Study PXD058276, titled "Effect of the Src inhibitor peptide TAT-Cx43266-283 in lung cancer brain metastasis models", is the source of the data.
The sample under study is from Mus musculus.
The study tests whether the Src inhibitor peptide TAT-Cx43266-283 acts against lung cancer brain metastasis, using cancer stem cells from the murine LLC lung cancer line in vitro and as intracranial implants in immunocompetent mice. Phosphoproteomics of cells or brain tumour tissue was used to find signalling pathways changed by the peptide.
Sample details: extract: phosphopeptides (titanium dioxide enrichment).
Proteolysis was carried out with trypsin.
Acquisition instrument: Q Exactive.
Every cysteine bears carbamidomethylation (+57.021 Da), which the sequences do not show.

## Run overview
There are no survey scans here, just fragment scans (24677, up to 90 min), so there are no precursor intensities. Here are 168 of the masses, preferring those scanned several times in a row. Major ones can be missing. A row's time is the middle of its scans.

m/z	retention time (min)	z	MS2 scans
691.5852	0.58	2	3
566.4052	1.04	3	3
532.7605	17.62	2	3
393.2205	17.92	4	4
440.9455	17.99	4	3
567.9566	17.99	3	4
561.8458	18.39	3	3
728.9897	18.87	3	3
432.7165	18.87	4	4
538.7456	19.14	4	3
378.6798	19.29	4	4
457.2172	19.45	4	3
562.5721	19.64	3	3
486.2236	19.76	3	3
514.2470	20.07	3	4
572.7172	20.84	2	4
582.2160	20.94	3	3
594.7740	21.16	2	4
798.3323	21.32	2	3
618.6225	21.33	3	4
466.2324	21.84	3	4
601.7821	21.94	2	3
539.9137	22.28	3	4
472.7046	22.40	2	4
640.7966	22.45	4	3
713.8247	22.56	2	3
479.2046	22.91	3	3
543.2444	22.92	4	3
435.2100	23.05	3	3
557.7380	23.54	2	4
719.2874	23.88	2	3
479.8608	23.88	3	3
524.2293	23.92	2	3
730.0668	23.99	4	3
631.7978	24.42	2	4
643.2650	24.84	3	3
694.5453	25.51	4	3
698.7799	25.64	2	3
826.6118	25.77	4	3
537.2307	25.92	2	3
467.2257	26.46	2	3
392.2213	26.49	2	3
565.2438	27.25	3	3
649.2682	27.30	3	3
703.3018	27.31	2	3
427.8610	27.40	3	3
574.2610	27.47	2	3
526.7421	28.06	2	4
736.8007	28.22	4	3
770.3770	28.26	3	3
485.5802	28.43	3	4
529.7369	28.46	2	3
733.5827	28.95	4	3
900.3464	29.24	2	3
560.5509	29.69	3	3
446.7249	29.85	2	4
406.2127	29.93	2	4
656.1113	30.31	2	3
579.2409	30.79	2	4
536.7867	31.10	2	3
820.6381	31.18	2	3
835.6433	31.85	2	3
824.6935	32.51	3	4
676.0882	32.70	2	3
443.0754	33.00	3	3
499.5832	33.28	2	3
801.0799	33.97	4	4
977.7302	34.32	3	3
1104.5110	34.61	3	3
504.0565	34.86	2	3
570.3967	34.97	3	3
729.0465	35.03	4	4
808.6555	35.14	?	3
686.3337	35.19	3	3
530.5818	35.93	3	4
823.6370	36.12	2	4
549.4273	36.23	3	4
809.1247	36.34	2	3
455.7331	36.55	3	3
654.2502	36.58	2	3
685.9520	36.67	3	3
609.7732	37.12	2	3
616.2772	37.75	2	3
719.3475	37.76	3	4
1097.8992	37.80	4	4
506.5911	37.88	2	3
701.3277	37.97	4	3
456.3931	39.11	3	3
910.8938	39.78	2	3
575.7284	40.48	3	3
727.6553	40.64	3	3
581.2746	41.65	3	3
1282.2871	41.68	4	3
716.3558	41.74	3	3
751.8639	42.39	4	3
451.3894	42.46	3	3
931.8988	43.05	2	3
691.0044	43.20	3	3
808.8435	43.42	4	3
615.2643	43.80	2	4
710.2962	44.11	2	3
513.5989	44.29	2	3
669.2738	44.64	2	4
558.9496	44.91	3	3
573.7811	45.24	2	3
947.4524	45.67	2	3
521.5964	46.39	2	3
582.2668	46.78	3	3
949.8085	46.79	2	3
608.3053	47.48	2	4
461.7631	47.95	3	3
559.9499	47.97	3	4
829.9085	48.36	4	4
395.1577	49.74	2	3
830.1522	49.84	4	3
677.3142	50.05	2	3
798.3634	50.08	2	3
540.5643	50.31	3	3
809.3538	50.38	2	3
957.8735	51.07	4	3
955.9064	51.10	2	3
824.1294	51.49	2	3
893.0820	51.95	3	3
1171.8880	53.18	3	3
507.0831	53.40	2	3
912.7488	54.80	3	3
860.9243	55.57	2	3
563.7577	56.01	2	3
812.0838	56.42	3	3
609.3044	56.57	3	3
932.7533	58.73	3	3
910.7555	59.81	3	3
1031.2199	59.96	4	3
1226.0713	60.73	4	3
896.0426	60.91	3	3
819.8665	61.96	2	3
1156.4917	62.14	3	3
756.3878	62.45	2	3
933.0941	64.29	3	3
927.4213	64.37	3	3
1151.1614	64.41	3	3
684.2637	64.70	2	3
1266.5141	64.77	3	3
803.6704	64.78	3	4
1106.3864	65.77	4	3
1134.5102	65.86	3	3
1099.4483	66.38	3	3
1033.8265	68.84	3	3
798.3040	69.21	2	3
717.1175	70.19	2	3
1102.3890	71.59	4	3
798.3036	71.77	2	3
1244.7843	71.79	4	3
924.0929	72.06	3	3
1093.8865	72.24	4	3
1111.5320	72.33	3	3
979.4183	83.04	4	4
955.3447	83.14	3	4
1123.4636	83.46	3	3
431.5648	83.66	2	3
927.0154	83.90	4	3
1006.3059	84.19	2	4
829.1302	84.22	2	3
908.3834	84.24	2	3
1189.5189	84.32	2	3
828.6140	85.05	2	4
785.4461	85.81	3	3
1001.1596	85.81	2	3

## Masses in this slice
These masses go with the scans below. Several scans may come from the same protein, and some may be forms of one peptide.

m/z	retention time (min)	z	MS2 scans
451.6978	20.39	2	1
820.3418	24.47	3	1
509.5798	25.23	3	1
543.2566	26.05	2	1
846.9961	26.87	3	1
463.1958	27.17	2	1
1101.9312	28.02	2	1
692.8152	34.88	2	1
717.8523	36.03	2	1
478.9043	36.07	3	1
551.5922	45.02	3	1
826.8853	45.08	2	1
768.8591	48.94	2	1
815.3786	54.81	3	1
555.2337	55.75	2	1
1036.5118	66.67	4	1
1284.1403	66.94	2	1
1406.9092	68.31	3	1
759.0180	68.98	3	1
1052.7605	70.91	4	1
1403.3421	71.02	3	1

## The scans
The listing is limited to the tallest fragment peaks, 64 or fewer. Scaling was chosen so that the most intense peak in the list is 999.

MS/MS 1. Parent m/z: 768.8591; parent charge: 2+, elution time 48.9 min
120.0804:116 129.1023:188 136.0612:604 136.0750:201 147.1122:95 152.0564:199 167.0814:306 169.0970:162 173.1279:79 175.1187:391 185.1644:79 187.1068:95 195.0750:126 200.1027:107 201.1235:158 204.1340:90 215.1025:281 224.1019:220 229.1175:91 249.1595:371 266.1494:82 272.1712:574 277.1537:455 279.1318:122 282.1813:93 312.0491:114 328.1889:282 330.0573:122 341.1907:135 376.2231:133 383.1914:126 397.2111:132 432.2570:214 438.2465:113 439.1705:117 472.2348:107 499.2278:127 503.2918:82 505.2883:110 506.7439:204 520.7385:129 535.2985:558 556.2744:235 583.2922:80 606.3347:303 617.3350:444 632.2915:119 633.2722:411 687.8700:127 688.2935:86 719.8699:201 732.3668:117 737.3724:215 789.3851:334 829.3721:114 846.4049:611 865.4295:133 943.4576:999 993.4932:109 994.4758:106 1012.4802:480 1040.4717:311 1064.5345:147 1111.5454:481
Best candidate: VDIVS(ph)PGGDNAGSLR [99%]
From: G protein-regulated inducer of neurite outgrowth 1 (Gprin1, Q3UNH4)
Matched peaks: 175.12 = y1+, 187.11 = a2+, 215.10 = b2+, 328.19 = b3+, 432.26 = y4+, 472.23 = y10++, 503.29 = y5+, 506.74 = y11-H3PO4++, 556.27 = y12-H3PO4++, 617.34 = y6+, 719.87 = prec-H3PO4++, 732.37 = y7+, 789.39 = y8+, 829.37 = y9-NH3+, 846.40 = y9+, 943.46 = y10+, 1012.48 = y11-H3PO4+, 1111.55 = y12-H3PO4+

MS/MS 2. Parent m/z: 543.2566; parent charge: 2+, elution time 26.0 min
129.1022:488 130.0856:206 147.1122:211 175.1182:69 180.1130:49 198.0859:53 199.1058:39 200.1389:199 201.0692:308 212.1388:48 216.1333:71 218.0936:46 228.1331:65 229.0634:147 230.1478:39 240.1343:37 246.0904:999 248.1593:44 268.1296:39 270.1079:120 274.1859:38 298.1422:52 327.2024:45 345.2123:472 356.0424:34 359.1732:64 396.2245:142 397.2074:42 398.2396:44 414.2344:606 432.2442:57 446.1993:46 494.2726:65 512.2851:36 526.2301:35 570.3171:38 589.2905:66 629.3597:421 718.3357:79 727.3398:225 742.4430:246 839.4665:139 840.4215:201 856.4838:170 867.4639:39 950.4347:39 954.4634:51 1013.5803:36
Best candidate: MNLSKS(ph)PTK [85%]; MNLS(ph)KSPTK [15%]
The fragments leave the site open.
From: DBIRD complex subunit ZNF326 (Znf326, O88291)
Matched peaks under the best match: 129.10 = y1-H2O+, 130.09 = y1-NH3+, 147.11 = y1+, 199.11 = internal PT, 200.14 = internal NL-CO, 216.13 = internal SK, 218.09 = a2+, 228.13 = internal NL, 229.06 = b2-NH3+, 230.15 = y2-H2O+, 246.09 = b2+, 248.16 = y2+, 327.20 = y3-H2O+, 345.21 = y3+, 359.17 = b3+, 414.23 = y4-H3PO4+, 494.27 = prec-H3PO4++, 629.36 = y6-H3PO4+, 727.34 = y6+, 742.44 = y7-H3PO4+, 840.42 = y7+, 856.48 = y8-H3PO4+, 954.46 = y8+

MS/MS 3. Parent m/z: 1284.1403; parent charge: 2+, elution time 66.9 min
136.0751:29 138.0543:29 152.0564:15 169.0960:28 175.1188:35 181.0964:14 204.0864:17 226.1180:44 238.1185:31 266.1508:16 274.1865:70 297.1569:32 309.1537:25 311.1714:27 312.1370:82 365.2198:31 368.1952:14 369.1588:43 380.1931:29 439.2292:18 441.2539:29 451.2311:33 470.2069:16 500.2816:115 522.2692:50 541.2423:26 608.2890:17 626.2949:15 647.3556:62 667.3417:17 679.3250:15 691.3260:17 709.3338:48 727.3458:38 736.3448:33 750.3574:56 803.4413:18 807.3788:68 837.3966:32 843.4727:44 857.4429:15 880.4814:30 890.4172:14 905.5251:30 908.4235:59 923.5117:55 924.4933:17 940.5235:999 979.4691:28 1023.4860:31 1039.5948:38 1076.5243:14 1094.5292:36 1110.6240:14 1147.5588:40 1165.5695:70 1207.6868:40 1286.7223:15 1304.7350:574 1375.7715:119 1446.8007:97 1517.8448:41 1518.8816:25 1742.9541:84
Best candidate: SVATGPMT(ph)PQAAAPPAVPPVFPEVR [60%]; S(ph)VATGPMTPQAAAPPAVPPVFPEVR [35%]
The fragments leave the site open.
From: G protein-regulated inducer of neurite outgrowth 1 (Gprin1, Q3UNH4)
Matched peaks under the best match: 169.10 = b2-H2O+, 175.12 = y1+, 226.12 = internal PQ, 266.15 = internal APP, 274.19 = y2+, 297.16 = internal PQA, 311.17 = internal AAAP, 365.22 = internal PPAV, 368.20 = internal PQAA, 439.23 = internal PQAAA, 500.28 = y4+, 626.29 = b7-H2O+, 647.36 = y5+, 667.34 = internal PPVFPE, 727.35 = b8-H3PO4+, 843.47 = y7+, 940.52 = y8+, 1023.49 = b11-H3PO4+, 1039.59 = y9+, 1076.52 = y20++, 1094.53 = b12-H3PO4+, 1110.62 = y10+, 1165.57 = b13-H3PO4+, 1207.69 = y11+, 1286.72 = y12-H2O+, 1304.74 = y12+, 1375.77 = y13+, 1446.80 = y14+, 1517.84 = y15+, 1742.95 = y17+

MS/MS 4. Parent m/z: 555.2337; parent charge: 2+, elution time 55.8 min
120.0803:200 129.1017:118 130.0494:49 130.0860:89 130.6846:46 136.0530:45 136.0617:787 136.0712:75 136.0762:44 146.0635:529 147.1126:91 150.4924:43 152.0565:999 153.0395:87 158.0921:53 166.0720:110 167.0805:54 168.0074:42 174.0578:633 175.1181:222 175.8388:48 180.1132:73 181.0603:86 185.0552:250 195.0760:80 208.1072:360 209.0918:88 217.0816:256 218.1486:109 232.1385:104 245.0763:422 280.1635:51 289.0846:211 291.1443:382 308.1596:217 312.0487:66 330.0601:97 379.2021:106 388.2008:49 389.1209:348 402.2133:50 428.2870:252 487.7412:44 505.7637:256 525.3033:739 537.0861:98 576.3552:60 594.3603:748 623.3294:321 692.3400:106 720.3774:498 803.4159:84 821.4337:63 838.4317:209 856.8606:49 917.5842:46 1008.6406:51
Best candidate: (ac)-MDEPS(ph)PLAK [99%]
From: Acetyl-CoA carboxylase 1 (Acaca, Q5SWU9)
Matched peaks: 129.10 = y1-H2O+, 130.09 = y1-NH3+, 146.06 = a1+, 147.11 = y1+, 174.06 = b1+, 218.15 = y2+, 289.08 = b2+, 428.29 = y4+, 594.36 = y6-H3PO4+, 692.34 = y6+, 838.43 = y8-H3PO4+

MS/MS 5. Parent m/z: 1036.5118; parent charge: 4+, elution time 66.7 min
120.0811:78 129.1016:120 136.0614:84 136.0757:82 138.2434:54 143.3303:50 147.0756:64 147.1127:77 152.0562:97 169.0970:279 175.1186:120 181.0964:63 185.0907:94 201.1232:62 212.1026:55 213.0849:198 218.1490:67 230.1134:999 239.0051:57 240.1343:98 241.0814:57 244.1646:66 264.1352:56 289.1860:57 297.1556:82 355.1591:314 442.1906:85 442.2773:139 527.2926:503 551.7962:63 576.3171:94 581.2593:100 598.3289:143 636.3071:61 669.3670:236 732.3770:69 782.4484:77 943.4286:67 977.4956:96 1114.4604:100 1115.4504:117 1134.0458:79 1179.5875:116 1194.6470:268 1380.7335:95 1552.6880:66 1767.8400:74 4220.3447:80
Best candidate: SS(ph)PPRPQPPPPLLGTVSSPSSS(ph)PTHLWPSEVIAAPPSAR as its M+1 isotope [25%]; SS(ph)PPRPQPPPPLLGTVSSPSS(ph)SPTHLWPSEVIAAPPSAR as its M+1 isotope [5%]; S(ph)SPPRPQPPPPLLGTVSSPSSS(ph)PTHLWPSEVIAAPPSAR as its M+1 isotope [5%]; SS(ph)PPRPQPPPPLLGTVSSPS(ph)SSPTHLWPSEVIAAPPSAR as its M+1 isotope [5%]
The fragments leave the site open.
From: Protein FAM117B (Fam117b, Q3U3E2), if the peptide is right
Matched peaks under the best match: 175.12 = y1+, 240.13 = internal AAP, 527.29 = y5+, 598.33 = y6+, 669.37 = y7+, 732.38 = b7-H3PO4+, 782.45 = y8+, 1134.05 = y21++, 1194.65 = y12+, 1380.73 = y13+

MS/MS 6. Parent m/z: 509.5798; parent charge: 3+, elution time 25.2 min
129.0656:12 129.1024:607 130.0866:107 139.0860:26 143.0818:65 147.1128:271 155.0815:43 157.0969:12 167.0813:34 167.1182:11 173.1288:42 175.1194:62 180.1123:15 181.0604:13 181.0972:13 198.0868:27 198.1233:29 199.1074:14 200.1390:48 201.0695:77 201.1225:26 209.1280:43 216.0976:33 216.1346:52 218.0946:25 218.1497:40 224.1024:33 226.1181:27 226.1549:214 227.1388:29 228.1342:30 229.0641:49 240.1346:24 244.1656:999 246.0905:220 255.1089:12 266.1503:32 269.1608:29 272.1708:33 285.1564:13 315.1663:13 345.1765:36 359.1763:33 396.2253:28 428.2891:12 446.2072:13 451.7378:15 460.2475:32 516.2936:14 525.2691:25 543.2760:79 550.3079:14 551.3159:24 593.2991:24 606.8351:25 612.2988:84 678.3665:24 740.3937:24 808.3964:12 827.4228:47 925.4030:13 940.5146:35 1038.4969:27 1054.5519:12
Compared with scan 2, the neutral mass is about 441.22 Da heavier. Recurring here: that scan's b2+, b3+ and y1+.
Best candidate: MNLSKS(ph)PTKTDPK [90%]; MNLSKSPT(ph)KTDPK [5%]
The fragments leave the site open.
From: DBIRD complex subunit ZNF326 (Znf326, O88291)
Matched peaks under the best match: 129.10 = y1-H2O+, 130.09 = y1-NH3+, 147.11 = y1+, 173.13 = internal LS-CO, 181.10 = internal PT-H2O, 198.12 = internal SK-H2O, 199.11 = internal PT, 200.14 = internal NL-CO, 201.12 = internal LS, 216.13 = internal SK, 218.09 = a2+, 226.15 = y2-H2O+, 227.14 = y2-NH3+, 228.13 = internal NL, 229.06 = b2-NH3+, 244.17 = y2+, 246.09 = b2+, 315.17 = internal NLS, 345.18 = internal KTD, 359.18 = b3+, 446.21 = b4+, 543.28 = internal PTKTD, 593.30 = b11-H3PO4++

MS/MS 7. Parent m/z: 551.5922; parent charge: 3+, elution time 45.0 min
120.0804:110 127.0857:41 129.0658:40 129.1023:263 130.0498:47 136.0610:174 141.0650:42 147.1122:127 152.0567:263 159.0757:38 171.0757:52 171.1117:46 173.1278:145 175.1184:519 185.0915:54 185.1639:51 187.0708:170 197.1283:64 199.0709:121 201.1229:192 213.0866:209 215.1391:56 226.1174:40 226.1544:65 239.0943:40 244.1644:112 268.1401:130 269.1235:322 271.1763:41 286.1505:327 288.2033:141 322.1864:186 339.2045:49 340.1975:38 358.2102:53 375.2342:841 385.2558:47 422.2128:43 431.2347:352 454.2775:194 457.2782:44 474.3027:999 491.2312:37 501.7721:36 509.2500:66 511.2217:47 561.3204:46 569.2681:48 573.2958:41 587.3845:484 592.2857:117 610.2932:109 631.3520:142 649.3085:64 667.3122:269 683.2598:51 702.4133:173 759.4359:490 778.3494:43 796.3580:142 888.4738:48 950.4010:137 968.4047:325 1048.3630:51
Best candidate: ERPGS(ph)TGEGDLVSLR [75%]; ERPGST(ph)GEGDLVSLR [20%]
The fragments leave the site open.
From: G protein-regulated inducer of neurite outgrowth 1 (Gprin1, Q3UNH4)
Matched peaks under the best match: 141.07 = internal TG-H2O, 159.08 = internal TG, 173.13 = internal SL-CO, 175.12 = y1+, 187.07 = internal GE, 201.12 = internal SL, 268.14 = b2-H2O+, 269.12 = b2-NH3+, 271.18 = y2-NH3+, 286.15 = b2+, 288.20 = y2+, 358.21 = y3-NH3+, 375.23 = y3+, 422.21 = b4-H2O+, 457.28 = y4-NH3+, 474.30 = y4+, 509.25 = b5-H3PO4+, 587.38 = y5+, 610.29 = b6-H3PO4+, 667.31 = b7-H3PO4+, 702.41 = y6+, 759.44 = y7+, 796.36 = b8-H3PO4+, 888.47 = y8+, 968.40 = b10-H3PO4+, 1048.36 = b10-H2O+

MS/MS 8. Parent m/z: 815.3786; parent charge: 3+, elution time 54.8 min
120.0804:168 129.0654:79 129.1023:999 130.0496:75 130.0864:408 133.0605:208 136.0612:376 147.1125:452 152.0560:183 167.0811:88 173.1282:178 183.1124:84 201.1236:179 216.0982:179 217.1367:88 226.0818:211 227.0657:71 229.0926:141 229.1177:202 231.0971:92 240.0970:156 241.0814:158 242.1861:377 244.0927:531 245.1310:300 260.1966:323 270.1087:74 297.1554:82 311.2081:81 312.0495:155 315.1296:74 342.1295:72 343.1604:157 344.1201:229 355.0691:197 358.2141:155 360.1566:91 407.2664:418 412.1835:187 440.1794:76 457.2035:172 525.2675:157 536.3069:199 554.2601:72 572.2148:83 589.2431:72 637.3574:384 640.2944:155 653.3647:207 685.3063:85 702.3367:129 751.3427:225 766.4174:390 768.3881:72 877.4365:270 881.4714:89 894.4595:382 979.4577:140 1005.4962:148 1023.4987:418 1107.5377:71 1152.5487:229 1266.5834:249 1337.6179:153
Best candidate: LKS(ph)LNDLDQANEEQETEFLK [99%]
From: Janus kinase and microtubule interacting protein 2 (Jakmip2, D3YXK0)
Matched peaks: 120.08 = Imm-F, 129.10 = y1-H2O+, 130.09 = y1-NH3+, 147.11 = y1+, 201.12 = internal DL-CO, 216.10 = internal DQ-CO, 229.12 = internal DL, 231.10 = internal ET, 242.19 = b2+, 244.09 = internal DQ, 260.20 = y2+, 311.21 = b3-H3PO4+, 315.13 = internal DQA, 343.16 = internal LND, 407.27 = y3+, 536.31 = y4+, 554.26 = b9++, 637.36 = y5+, 653.36 = b6-H3PO4+, 751.34 = b6+, 877.44 = y7-NH3+, 881.47 = b8-H3PO4+, 894.46 = y7+, 979.46 = b8+, 1005.50 = y8-H2O+, 1023.50 = y8+, 1152.55 = y9+, 1266.58 = y10+, 1337.62 = y11+

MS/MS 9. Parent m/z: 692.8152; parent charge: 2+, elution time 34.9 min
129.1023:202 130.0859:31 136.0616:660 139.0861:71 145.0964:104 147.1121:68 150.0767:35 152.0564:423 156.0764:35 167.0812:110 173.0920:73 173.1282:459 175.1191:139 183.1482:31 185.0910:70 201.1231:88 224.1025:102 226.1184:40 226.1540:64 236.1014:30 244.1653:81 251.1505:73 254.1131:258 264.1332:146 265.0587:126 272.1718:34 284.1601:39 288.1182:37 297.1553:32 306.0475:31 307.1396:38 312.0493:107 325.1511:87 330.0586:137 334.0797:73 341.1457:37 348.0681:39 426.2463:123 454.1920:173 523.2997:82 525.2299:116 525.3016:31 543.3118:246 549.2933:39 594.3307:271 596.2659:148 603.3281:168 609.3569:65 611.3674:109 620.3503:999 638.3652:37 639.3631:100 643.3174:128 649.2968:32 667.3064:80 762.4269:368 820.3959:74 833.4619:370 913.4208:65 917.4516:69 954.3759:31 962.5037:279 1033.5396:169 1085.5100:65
Best candidate: S(ph)PSAEAAAPPPGPR [90%]; SPS(ph)AEAAAPPPGPR [5%]
The fragments leave the site open.
From: G protein-regulated inducer of neurite outgrowth 1 (Gprin1, Q3UNH4)
Matched peaks under the best match: 167.08 = b2-H3PO4+, 175.12 = y1+, 185.09 = internal PS, 254.11 = b3-H3PO4+, 265.06 = b2+, 272.17 = y2+, 288.12 = internal SAE, 325.15 = b4-H3PO4+, 334.08 = b3-H2O+, 426.25 = y4+, 454.19 = b5-H3PO4+, 523.30 = y5+, 525.23 = b6-H3PO4+, 596.27 = b7-H3PO4+, 603.33 = y6-NH3+, 620.35 = y6+, 667.31 = b8-H3PO4+, 762.43 = y8+, 833.46 = y9+, 962.50 = y10+, 1033.54 = y11+

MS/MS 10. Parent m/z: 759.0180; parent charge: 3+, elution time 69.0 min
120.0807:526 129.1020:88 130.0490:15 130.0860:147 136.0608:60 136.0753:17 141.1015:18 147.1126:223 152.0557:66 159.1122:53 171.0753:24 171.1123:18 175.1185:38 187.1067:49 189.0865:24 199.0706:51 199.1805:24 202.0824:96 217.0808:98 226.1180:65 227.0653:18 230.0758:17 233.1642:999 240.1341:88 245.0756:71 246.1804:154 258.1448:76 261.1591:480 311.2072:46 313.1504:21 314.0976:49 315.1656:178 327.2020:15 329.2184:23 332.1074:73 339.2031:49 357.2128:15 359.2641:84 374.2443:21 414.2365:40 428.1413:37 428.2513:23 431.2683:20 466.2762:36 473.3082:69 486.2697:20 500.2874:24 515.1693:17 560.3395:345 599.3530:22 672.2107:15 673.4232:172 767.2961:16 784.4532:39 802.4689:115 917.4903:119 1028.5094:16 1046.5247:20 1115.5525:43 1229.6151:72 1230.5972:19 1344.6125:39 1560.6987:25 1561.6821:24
Best candidate: FIIGSVSEDNS(ph)EDEISNLVK [85%]; FIIGS(ph)VSEDNSEDEISNLVK [10%]; FIIGSVS(ph)EDNSEDEISNLVK [5%]
The fragments leave the site open.
From: Acetyl-CoA carboxylase 1 (Acaca, Q5SWU9)
Matched peaks under the best match: 120.08 = Imm-F, 129.10 = y1-H2O+, 130.09 = y1-NH3+, 147.11 = y1+, 159.11 = internal SV-CO, 171.11 = internal IG, 187.11 = internal SV, 189.09 = internal SE-CO, 199.07 = internal SE-H2O, 202.08 = internal SN, 217.08 = internal SE, 227.07 = internal ED-H2O, 230.08 = internal DN, 233.16 = a2+, 240.13 = internal IGS-H2O, 245.08 = internal ED, 246.18 = y2+, 258.14 = internal IGS, 261.16 = b2+, 314.10 = internal SED-H2O, 315.17 = internal ISN, 327.20 = internal NLV, 332.11 = internal SED, 357.21 = internal IGSV, 359.26 = y3+, 374.24 = b3+, 414.24 = internal SNLV, 428.25 = internal ISNL, 431.27 = b4+, 473.31 = y4+, 500.29 = b5-H2O+, 560.34 = y5+, 599.35 = b6-H2O+, 673.42 = y6+, 784.45 = y7-H2O+, 802.47 = y7+, 917.49 = y8+, 1046.52 = y9+, 1115.55 = y10-H3PO4+, 1344.61 = y12-H3PO4+, 1560.70 = y14-H3PO4+

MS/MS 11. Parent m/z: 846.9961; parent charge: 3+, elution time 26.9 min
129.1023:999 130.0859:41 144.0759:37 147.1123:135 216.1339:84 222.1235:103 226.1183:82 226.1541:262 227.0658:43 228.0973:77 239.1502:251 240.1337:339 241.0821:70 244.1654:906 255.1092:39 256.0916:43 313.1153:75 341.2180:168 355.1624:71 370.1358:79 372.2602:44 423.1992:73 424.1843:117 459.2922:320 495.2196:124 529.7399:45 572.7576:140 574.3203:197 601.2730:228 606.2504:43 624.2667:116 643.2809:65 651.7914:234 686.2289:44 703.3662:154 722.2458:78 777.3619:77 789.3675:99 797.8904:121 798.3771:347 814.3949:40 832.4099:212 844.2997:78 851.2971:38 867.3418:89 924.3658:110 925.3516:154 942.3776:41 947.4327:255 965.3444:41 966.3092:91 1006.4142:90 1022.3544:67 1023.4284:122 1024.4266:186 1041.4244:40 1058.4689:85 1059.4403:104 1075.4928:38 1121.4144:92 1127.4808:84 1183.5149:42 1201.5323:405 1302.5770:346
Best candidate: QKS(ph)DAEEDGVTGS(ph)QDEEDSKPK [98%]
From: Calnexin (Canx, P35564)
Matched peaks: 129.10 = y1-H2O+, 130.09 = y1-NH3+, 147.11 = y1+, 216.13 = internal SK, 226.15 = y2-H2O+, 239.15 = b2-H2O+, 240.13 = b2-NH3+, 244.17 = y2+, 370.14 = b6++, 372.26 = y3+, 459.29 = y4+, 529.74 = y9-NH3++, 572.76 = y10-H3PO4++, 574.32 = y5+, 601.27 = y11-H3PO4++, 651.79 = y12-H3PO4++, 703.37 = y6+, 722.25 = b6-NH3+, 814.39 = y7-H2O+, 832.41 = y7+, 942.38 = b9-H3PO4+, 947.43 = y8+, 966.31 = b8-NH3+, 1022.35 = b9-H2O+, 1058.47 = y9-NH3+, 1075.49 = y9+, 1121.41 = b10-H2O+, 1201.53 = y11-H3PO4+, 1302.58 = y12-H3PO4+

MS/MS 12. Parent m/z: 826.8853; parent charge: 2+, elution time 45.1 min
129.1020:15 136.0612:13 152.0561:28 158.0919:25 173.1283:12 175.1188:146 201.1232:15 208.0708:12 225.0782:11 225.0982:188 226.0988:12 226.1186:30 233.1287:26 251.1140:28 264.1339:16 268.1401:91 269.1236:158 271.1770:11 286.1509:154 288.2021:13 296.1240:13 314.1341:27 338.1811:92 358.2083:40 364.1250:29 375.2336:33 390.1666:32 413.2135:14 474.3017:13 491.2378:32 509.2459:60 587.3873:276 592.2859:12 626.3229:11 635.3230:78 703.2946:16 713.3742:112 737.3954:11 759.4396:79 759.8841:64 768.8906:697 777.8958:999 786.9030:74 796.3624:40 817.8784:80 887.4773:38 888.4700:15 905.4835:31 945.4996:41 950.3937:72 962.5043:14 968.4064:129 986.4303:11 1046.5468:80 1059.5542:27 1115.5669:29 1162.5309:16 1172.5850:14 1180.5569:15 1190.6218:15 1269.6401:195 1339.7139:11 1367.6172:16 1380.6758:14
Best candidate: ERPGS(ph)TGEGDLVSLR [98%]
From: G protein-regulated inducer of neurite outgrowth 1 (Gprin1, Q3UNH4)
Matched peaks: 158.09 = y1-NH3+, 173.13 = internal SL-CO, 175.12 = y1+, 201.12 = internal SL, 268.14 = b2-H2O+, 269.12 = b2-NH3+, 271.18 = y2-NH3+, 286.15 = b2+, 288.20 = y2+, 358.21 = y3-NH3+, 375.23 = y3+, 474.30 = y4+, 509.25 = b5-H3PO4+, 587.39 = y5+, 635.32 = y13-H3PO4++, 713.37 = y14-H3PO4++, 759.44 = y7+, 777.90 = prec-H3PO4++, 796.36 = b8-H3PO4+, 817.88 = prec-H2O++, 888.47 = y8+, 945.50 = y9+, 968.41 = b10-H3PO4+, 1046.55 = y10+, 1115.57 = y11-H3PO4+, 1172.59 = y12-H3PO4+, 1180.56 = b12-H3PO4+, 1269.64 = y13-H3PO4+, 1367.62 = y13+, 1380.68 = b14-H3PO4+

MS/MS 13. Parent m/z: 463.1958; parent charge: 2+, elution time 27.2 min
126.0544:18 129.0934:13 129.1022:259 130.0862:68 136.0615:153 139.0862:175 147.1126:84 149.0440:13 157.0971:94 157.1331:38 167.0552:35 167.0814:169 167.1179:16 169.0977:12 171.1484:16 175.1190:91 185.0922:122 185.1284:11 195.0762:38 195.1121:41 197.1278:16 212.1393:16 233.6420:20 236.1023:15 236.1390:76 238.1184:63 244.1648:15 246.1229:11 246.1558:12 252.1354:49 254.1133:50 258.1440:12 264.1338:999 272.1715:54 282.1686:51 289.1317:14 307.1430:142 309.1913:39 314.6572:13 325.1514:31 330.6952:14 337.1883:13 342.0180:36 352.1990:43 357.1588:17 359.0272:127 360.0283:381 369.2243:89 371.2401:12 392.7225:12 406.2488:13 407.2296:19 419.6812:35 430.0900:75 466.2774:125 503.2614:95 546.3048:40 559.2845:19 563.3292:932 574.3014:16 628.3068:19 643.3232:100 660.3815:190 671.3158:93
Best candidate: SPS(ph)APVCK [90%]; S(ph)PSAPVCK [10%]
The fragments leave the site open.
From: Protein FAM117B (Fam117b, Q3U3E2)
Matched peaks under the best match: 129.10 = y1-H2O+, 130.09 = y1-NH3+, 147.11 = y1+, 157.10 = a2+, 167.08 = b2-H2O+, 185.09 = b2+, 252.14 = y4++, 254.11 = b3-H3PO4+, 289.13 = y2-H2O+, 307.14 = y2+, 325.15 = b4-H3PO4+, 419.68 = y7++, 503.26 = y4+, 574.30 = y5+, 643.32 = y6-H3PO4+

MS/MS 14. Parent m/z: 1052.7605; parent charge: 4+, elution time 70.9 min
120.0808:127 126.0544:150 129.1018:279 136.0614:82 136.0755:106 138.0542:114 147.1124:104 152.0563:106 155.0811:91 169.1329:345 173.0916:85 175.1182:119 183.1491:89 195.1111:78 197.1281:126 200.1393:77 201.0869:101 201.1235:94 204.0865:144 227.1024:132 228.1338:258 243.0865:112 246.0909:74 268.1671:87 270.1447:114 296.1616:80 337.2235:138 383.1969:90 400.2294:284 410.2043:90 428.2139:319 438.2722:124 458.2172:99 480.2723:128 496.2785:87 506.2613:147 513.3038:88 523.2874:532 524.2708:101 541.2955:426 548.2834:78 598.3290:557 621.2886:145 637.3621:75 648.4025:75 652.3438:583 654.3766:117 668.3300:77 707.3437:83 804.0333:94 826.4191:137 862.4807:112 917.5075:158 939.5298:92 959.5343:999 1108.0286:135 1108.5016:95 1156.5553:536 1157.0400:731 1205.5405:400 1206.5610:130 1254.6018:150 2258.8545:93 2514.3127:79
Best candidate: EALNIIGDISTSTVSTPVPPPVDDTWLQNTSGHS(ph)PTPQR [35%]; EALNIIGDISTSTVSTPVPPPVDDTWLQNTS(ph)GHSPTPQR [30%]; EALNIIGDISTSTVSTPVPPPVDDTWLQNT(ph)SGHSPTPQR [10%]; EALNIIGDISTSTVSTPVPPPVDDT(ph)WLQNTSGHSPTPQR [10%]
The fragments leave the site open.
From: Dynamin-2 (Dnm2, P39054)
Matched peaks under the best match: 169.13 = internal PV-CO, 173.09 = a2+, 175.12 = y1+, 195.11 = internal PP, 197.13 = internal PV, 200.14 = internal LN-CO, 201.09 = b2+, 201.12 = internal IS, 228.13 = internal LN, 296.16 = b3-H2O+, 383.20 = y3-NH3+, 400.23 = y3+, 410.20 = b4-H2O+, 428.21 = b4+, 506.26 = internal PPPVD, 513.30 = a5+, 523.29 = b5-H2O+, 524.27 = b5-NH3+, 541.30 = b5+, 598.33 = y5+, 621.29 = internal PPPVDD, 637.36 = b6-NH3+, 654.38 = b6+, 804.03 = y21+++, 826.42 = b8+, 1108.03 = y20-H3PO4++, 1108.50 = y19++, 1156.56 = y21-H3PO4++, 1205.54 = y21++, 1254.60 = y23-H3PO4++

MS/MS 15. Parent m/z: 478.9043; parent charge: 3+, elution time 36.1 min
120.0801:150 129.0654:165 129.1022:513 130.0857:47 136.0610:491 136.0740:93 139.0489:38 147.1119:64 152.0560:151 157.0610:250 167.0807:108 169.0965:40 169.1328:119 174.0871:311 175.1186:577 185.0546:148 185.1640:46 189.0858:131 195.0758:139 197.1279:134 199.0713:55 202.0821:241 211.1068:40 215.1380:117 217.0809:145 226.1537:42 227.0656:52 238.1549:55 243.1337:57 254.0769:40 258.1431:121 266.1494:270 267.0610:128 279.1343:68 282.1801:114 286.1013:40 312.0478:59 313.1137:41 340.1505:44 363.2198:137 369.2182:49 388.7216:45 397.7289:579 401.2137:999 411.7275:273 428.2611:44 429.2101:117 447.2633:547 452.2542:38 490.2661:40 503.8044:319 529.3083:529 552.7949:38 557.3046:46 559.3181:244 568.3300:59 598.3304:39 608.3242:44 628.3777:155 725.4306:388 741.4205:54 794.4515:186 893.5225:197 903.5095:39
Best candidate: NSELVS(ph)PVKPER [99%]
From: G protein-regulated inducer of neurite outgrowth 1 (Gprin1, Q3UNH4)
Matched peaks: 169.13 = internal PV-CO, 174.09 = a2+, 175.12 = y1+, 185.05 = b2-NH3+, 189.09 = internal SE-CO, 197.13 = internal PV, 199.07 = internal SE-H2O, 202.08 = b2+, 215.14 = internal EL-CO, 217.08 = internal SE, 226.15 = internal KP, 243.13 = internal EL, 313.11 = b3-H2O+, 363.22 = y6++, 397.73 = y7-H3PO4++, 401.21 = y3+, 447.26 = y8-H3PO4++, 503.80 = y9-H3PO4++, 529.31 = y4+, 552.79 = y9++, 568.33 = y10-H3PO4++, 628.38 = y5+, 725.43 = y6+, 794.45 = y7-H3PO4+, 893.52 = y8-H3PO4+

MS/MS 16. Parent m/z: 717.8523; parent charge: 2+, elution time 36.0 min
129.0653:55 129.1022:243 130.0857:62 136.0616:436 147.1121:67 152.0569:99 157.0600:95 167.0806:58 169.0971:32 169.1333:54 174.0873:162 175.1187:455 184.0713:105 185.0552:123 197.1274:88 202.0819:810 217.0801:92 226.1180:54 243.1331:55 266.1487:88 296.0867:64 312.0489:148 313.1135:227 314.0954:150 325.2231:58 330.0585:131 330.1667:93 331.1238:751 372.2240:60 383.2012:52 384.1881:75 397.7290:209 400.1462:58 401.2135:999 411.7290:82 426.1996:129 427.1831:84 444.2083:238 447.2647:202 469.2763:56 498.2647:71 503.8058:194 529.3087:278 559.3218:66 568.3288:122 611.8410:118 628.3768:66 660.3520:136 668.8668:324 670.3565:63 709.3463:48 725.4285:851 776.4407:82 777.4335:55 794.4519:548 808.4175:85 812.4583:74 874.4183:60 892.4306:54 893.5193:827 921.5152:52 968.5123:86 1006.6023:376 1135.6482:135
The same neutral mass as scan 15, at another charge and at about the same time. Shared peaks include scan 15's b2+, y1+, y3+, y4+, y5+ and y6+.
Best candidate: NSELVS(ph)PVKPER [99%]
From: G protein-regulated inducer of neurite outgrowth 1 (Gprin1, Q3UNH4)
Matched peaks: 169.13 = internal PV-CO, 174.09 = a2+, 175.12 = y1+, 184.07 = b2-H2O+, 185.06 = b2-NH3+, 197.13 = internal PV, 202.08 = b2+, 217.08 = internal SE, 243.13 = internal EL, 313.11 = b3-H2O+, 314.10 = b3-NH3+, 325.22 = internal PVK, 330.17 = internal SEL, 331.12 = b3+, 383.20 = y3-H2O+, 384.19 = y3-NH3+, 397.73 = y7-H3PO4++, 401.21 = y3+, 426.20 = b4-H2O+, 427.18 = b4-NH3+, 444.21 = b4+, 447.26 = y8-H3PO4++, 503.81 = y9-H3PO4++, 529.31 = y4+, 568.33 = y10-H3PO4++, 611.84 = y11-H3PO4++, 628.38 = y5+, 668.87 = prec-H3PO4++, 725.43 = y6+, 794.45 = y7-H3PO4+, 808.42 = b8-H3PO4+, 874.42 = y7-H2O+, 892.43 = y7+, 893.52 = y8-H3PO4+, 1006.60 = y9-H3PO4+, 1135.65 = y10-H3PO4+

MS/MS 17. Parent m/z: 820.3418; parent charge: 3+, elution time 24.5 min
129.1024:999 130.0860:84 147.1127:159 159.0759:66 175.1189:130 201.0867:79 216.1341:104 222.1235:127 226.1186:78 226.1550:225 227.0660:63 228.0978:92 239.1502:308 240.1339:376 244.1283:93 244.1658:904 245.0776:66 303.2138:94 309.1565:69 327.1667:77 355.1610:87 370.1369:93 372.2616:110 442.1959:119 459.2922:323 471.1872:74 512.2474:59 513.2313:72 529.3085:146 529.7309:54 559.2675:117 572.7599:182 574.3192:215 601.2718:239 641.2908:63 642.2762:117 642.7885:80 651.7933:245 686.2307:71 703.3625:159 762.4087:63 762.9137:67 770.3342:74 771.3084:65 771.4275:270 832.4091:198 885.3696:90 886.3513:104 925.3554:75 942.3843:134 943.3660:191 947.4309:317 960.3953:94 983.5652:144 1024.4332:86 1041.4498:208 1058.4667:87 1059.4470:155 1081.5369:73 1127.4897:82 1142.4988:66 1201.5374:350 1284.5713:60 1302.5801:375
Against scan 11, the neutral mass is about 79.96 Da lighter. Shared peaks include scan 11's y1+, y2+, y3+, y4+, y5+, y6+, y7+ and y8+.
Best candidate: QKSDAEEDGVTGS(ph)QDEEDSKPK [99%]
From: Calnexin (Canx, P35564)
Matched peaks: 129.10 = y1-H2O+, 130.09 = y1-NH3+, 147.11 = y1+, 159.08 = internal TG, 201.09 = internal AE, 216.13 = internal KS, 226.16 = y2-H2O+, 227.07 = internal ED-H2O, 239.15 = b2-H2O+, 240.13 = b2-NH3+, 244.17 = y2+, 245.08 = internal ED, 327.17 = b3-NH3+, 372.26 = y3+, 442.20 = b4-NH3+, 459.29 = y4+, 512.25 = b5-H2O+, 513.23 = b5-NH3+, 529.73 = y9-NH3++, 572.76 = y10-H3PO4++, 574.32 = y5+, 601.27 = y11-H3PO4++, 641.29 = b6-H2O+, 642.28 = b6-NH3+, 651.79 = y12-H3PO4++, 703.36 = y6+, 770.33 = b7-H2O+, 771.31 = b7-NH3+, 832.41 = y7+, 886.35 = b8-NH3+, 942.38 = b9-H2O+, 947.43 = y8+, 960.40 = b9+, 1041.45 = b10-H2O+, 1058.47 = y9-NH3+, 1142.50 = b11-H2O+, 1201.54 = y11-H3PO4+, 1302.58 = y12-H3PO4+

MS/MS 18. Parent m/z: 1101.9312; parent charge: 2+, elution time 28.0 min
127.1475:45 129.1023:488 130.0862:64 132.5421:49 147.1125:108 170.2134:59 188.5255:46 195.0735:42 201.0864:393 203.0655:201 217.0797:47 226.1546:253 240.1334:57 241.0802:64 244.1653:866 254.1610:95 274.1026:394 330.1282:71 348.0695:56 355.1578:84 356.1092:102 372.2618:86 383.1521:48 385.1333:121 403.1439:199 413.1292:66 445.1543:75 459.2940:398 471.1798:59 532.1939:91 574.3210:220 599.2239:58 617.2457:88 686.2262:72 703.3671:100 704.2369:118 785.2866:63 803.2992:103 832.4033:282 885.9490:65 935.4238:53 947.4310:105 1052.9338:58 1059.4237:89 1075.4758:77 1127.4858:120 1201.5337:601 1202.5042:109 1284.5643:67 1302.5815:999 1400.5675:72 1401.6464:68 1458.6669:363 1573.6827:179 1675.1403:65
Against scan 17, this peptide measures about 256.16 Da lighter. Shared peaks include that scan's y1+, y2+, y3+, y4+, y5+, y6+, y7+ and y8+. Moved by the same mass: scan 17's b9+ to 704.24 (b7+ here).
Best candidate: SDAEEDGVTGS(ph)QDEEDSKPK [98%]
From: Calnexin (Canx, P35564)
Matched peaks: 129.10 = y1-H2O+, 130.09 = y1-NH3+, 147.11 = y1+, 201.09 = internal AE, 203.07 = b2+, 226.15 = y2-H2O+, 244.17 = y2+, 274.10 = b3+, 330.13 = internal AEE, 372.26 = y3+, 385.13 = b4-H2O+, 403.14 = b4+, 445.15 = internal DAEE, 459.29 = y4+, 532.19 = b5+, 574.32 = y5+, 686.23 = b7-H2O+, 703.37 = y6+, 704.24 = b7+, 785.29 = b8-H2O+, 803.30 = b8+, 832.40 = y7+, 947.43 = y8+, 1052.93 = prec-H3PO4++, 1075.48 = y9+, 1201.53 = y11-H3PO4+, 1302.58 = y12-H3PO4+, 1400.57 = y12+, 1401.65 = y13-H3PO4+, 1458.67 = y14-H3PO4+, 1573.68 = y15-H3PO4+

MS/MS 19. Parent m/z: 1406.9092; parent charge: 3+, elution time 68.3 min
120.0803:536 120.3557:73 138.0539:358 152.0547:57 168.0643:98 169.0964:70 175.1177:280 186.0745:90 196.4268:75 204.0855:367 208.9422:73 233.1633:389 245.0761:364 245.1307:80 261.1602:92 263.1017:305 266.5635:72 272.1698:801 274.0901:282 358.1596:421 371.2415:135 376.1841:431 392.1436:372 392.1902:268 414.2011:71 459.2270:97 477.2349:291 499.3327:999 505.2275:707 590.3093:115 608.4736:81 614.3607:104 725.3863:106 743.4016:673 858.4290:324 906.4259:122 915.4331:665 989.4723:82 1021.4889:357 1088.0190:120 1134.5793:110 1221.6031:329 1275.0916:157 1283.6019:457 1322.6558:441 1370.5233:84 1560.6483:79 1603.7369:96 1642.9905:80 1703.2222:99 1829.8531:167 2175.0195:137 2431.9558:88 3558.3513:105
Best candidate: IFDEIMGCFCDS(ph)PPQS(ph)PTFPESGHTSLYDEDKVPR [99%]
From: Acetyl-CoA carboxylase 1 (Acaca, Q5SWU9)
Matched peaks: 120.08 = Imm-F, 175.12 = y1+, 233.16 = a2+, 245.08 = internal DE, 245.13 = internal IM, 261.16 = b2+, 263.10 = internal FD, 272.17 = y2+, 358.16 = internal DEI, 371.24 = y3+, 376.18 = b3+, 392.14 = internal FDE, 477.23 = a4+, 499.33 = y4+, 505.23 = b4+, 614.36 = y5+, 725.39 = y6-H2O+, 743.40 = y6+, 858.43 = y7+, 906.43 = y16-H2O++, 915.43 = y16++, 1021.49 = y8+, 1088.02 = y19++, 1134.58 = y9+, 1221.60 = y10+, 1283.60 = y23-H3PO4++, 1322.66 = y11+, 1370.52 = b11-H2O+, 1829.85 = y16+, 2175.02 = y19+

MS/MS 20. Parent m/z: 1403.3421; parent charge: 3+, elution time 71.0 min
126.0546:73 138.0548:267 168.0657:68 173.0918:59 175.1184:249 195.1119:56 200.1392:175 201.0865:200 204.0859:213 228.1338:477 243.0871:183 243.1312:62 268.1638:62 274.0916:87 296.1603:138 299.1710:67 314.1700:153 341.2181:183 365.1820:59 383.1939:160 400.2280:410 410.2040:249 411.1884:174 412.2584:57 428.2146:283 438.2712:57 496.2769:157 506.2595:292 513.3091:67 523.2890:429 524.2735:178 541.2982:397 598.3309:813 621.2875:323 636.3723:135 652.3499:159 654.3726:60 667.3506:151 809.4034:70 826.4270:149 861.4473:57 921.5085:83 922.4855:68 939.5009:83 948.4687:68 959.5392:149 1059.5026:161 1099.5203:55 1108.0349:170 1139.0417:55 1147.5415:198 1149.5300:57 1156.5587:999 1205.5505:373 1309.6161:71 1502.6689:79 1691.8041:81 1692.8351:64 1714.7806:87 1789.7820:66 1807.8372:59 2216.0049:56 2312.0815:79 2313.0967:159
Best candidate: EALNIIGDISTSTVSTPVPPPVDDTWLQNTSGHS(ph)PTPQR [85%]
From: Dynamin-2 (Dnm2, P39054)
Matched peaks: 173.09 = a2+, 175.12 = y1+, 195.11 = internal PP, 200.14 = internal LN-CO, 201.09 = b2+, 228.13 = internal LN, 296.16 = b3-H2O+, 299.17 = internal ALN, 314.17 = b3+, 341.22 = internal LNI, 400.23 = y3+, 410.20 = b4-H2O+, 411.19 = b4-NH3+, 428.21 = b4+, 506.26 = internal PPPVD, 523.29 = b5-H2O+, 524.27 = b5-NH3+, 541.30 = b5+, 598.33 = y5+, 621.29 = internal PPPVDD, 636.37 = b6-H2O+, 654.37 = b6+, 667.35 = y6-H3PO4+, 809.40 = b8-NH3+, 826.43 = b8+, 861.45 = y8-H3PO4+, 921.51 = b9-H2O+, 922.49 = b9-NH3+, 939.50 = b9+, 948.47 = y9-H3PO4+, 1059.50 = y19-H3PO4++, 1108.03 = y20-H3PO4++, 1156.56 = y21-H3PO4++, 1205.55 = y21++, 1502.67 = y13+, 1691.80 = y31++, 1789.78 = y15+, 2216.00 = y19+, 2312.08 = y21-H3PO4+, 2313.10 = y21-H3PO4+ M+1

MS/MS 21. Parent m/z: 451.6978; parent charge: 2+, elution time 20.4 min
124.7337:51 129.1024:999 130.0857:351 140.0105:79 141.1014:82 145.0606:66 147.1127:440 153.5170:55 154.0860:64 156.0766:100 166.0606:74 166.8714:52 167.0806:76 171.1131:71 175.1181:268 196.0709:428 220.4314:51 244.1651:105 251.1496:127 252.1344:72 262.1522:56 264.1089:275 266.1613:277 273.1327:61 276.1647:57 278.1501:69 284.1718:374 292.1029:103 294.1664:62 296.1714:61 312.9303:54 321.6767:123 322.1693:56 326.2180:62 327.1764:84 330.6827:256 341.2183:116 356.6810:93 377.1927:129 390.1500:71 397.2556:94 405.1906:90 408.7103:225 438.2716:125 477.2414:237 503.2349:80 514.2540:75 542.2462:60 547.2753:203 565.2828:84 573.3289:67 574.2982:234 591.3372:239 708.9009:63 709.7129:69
Best candidate: not identified

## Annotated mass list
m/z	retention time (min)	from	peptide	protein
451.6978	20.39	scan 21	unknown	-
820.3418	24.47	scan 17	QKSDAEEDGVTGS(ph)QDEEDSKPK	Canx
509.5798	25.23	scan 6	MNLSKS(ph)PTKTDPK (site uncertain)	Znf326
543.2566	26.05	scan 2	MNLSKS(ph)PTK (site uncertain)	Znf326
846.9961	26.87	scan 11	QKS(ph)DAEEDGVTGS(ph)QDEEDSKPK	Canx
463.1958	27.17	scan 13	SPS(ph)APVCK (site uncertain)	Fam117b
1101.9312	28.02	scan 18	SDAEEDGVTGS(ph)QDEEDSKPK	Canx
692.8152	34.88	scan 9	S(ph)PSAEAAAPPPGPR (site uncertain)	Gprin1
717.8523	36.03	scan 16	NSELVS(ph)PVKPER	Gprin1
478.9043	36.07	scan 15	NSELVS(ph)PVKPER	Gprin1
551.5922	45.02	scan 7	ERPGS(ph)TGEGDLVSLR (site uncertain)	Gprin1
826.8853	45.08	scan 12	ERPGS(ph)TGEGDLVSLR	Gprin1
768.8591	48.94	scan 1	VDIVS(ph)PGGDNAGSLR	Gprin1
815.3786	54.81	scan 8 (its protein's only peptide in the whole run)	LKS(ph)LNDLDQANEEQETEFLK	Jakmip2 (rests on one peptide)
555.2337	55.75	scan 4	(ac)-MDEPS(ph)PLAK	Acaca
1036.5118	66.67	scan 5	SS(ph)PPRPQPPPPLLGTVSSPSSS(ph)PTHLWPSEVIAAPPSAR as its M+1 isotope (only a guess)	Fam117b, if the peptide is right
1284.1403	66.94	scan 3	SVATGPMT(ph)PQAAAPPAVPPVFPEVR (site uncertain)	Gprin1
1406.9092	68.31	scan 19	IFDEIMGCFCDS(ph)PPQS(ph)PTFPESGHTSLYDEDKVPR	Acaca
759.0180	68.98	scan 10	FIIGSVSEDNS(ph)EDEISNLVK (site uncertain)	Acaca
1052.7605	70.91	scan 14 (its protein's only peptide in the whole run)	EALNIIGDISTSTVSTPVPPPVDDTWLQNTSGHS(ph)PTPQR (site uncertain)	Dnm2 (rests on one peptide)
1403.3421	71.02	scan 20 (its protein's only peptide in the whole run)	EALNIIGDISTSTVSTPVPPPVDDTWLQNTSGHS(ph)PTPQR	Dnm2 (rests on one peptide)

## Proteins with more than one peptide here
- Scans 1, 3, 7, 9, 12, 15 and 16: 5 peptides of G protein-regulated inducer of neurite outgrowth 1 (Gprin1, Q3UNH4). These scans cover residues 178-192, 215-229, 364-375, 691-704 and 788-812 of its 932 residues.
- Scans 2 and 6: 2 peptides of DBIRD complex subunit ZNF326 (Znf326, O88291). These scans cover residues 265-277 of its 580 residues.
- Scans 4, 10 and 19: 3 peptides of Acetyl-CoA carboxylase 1 (Acaca, Q5SWU9). These scans cover residues 1-9, 19-38 and 1247-1281 of its 2345 residues.
- Scans 11, 17 and 18: 2 peptides of Calnexin (Canx, P35564). These scans cover residues 551-572 of its 591 residues.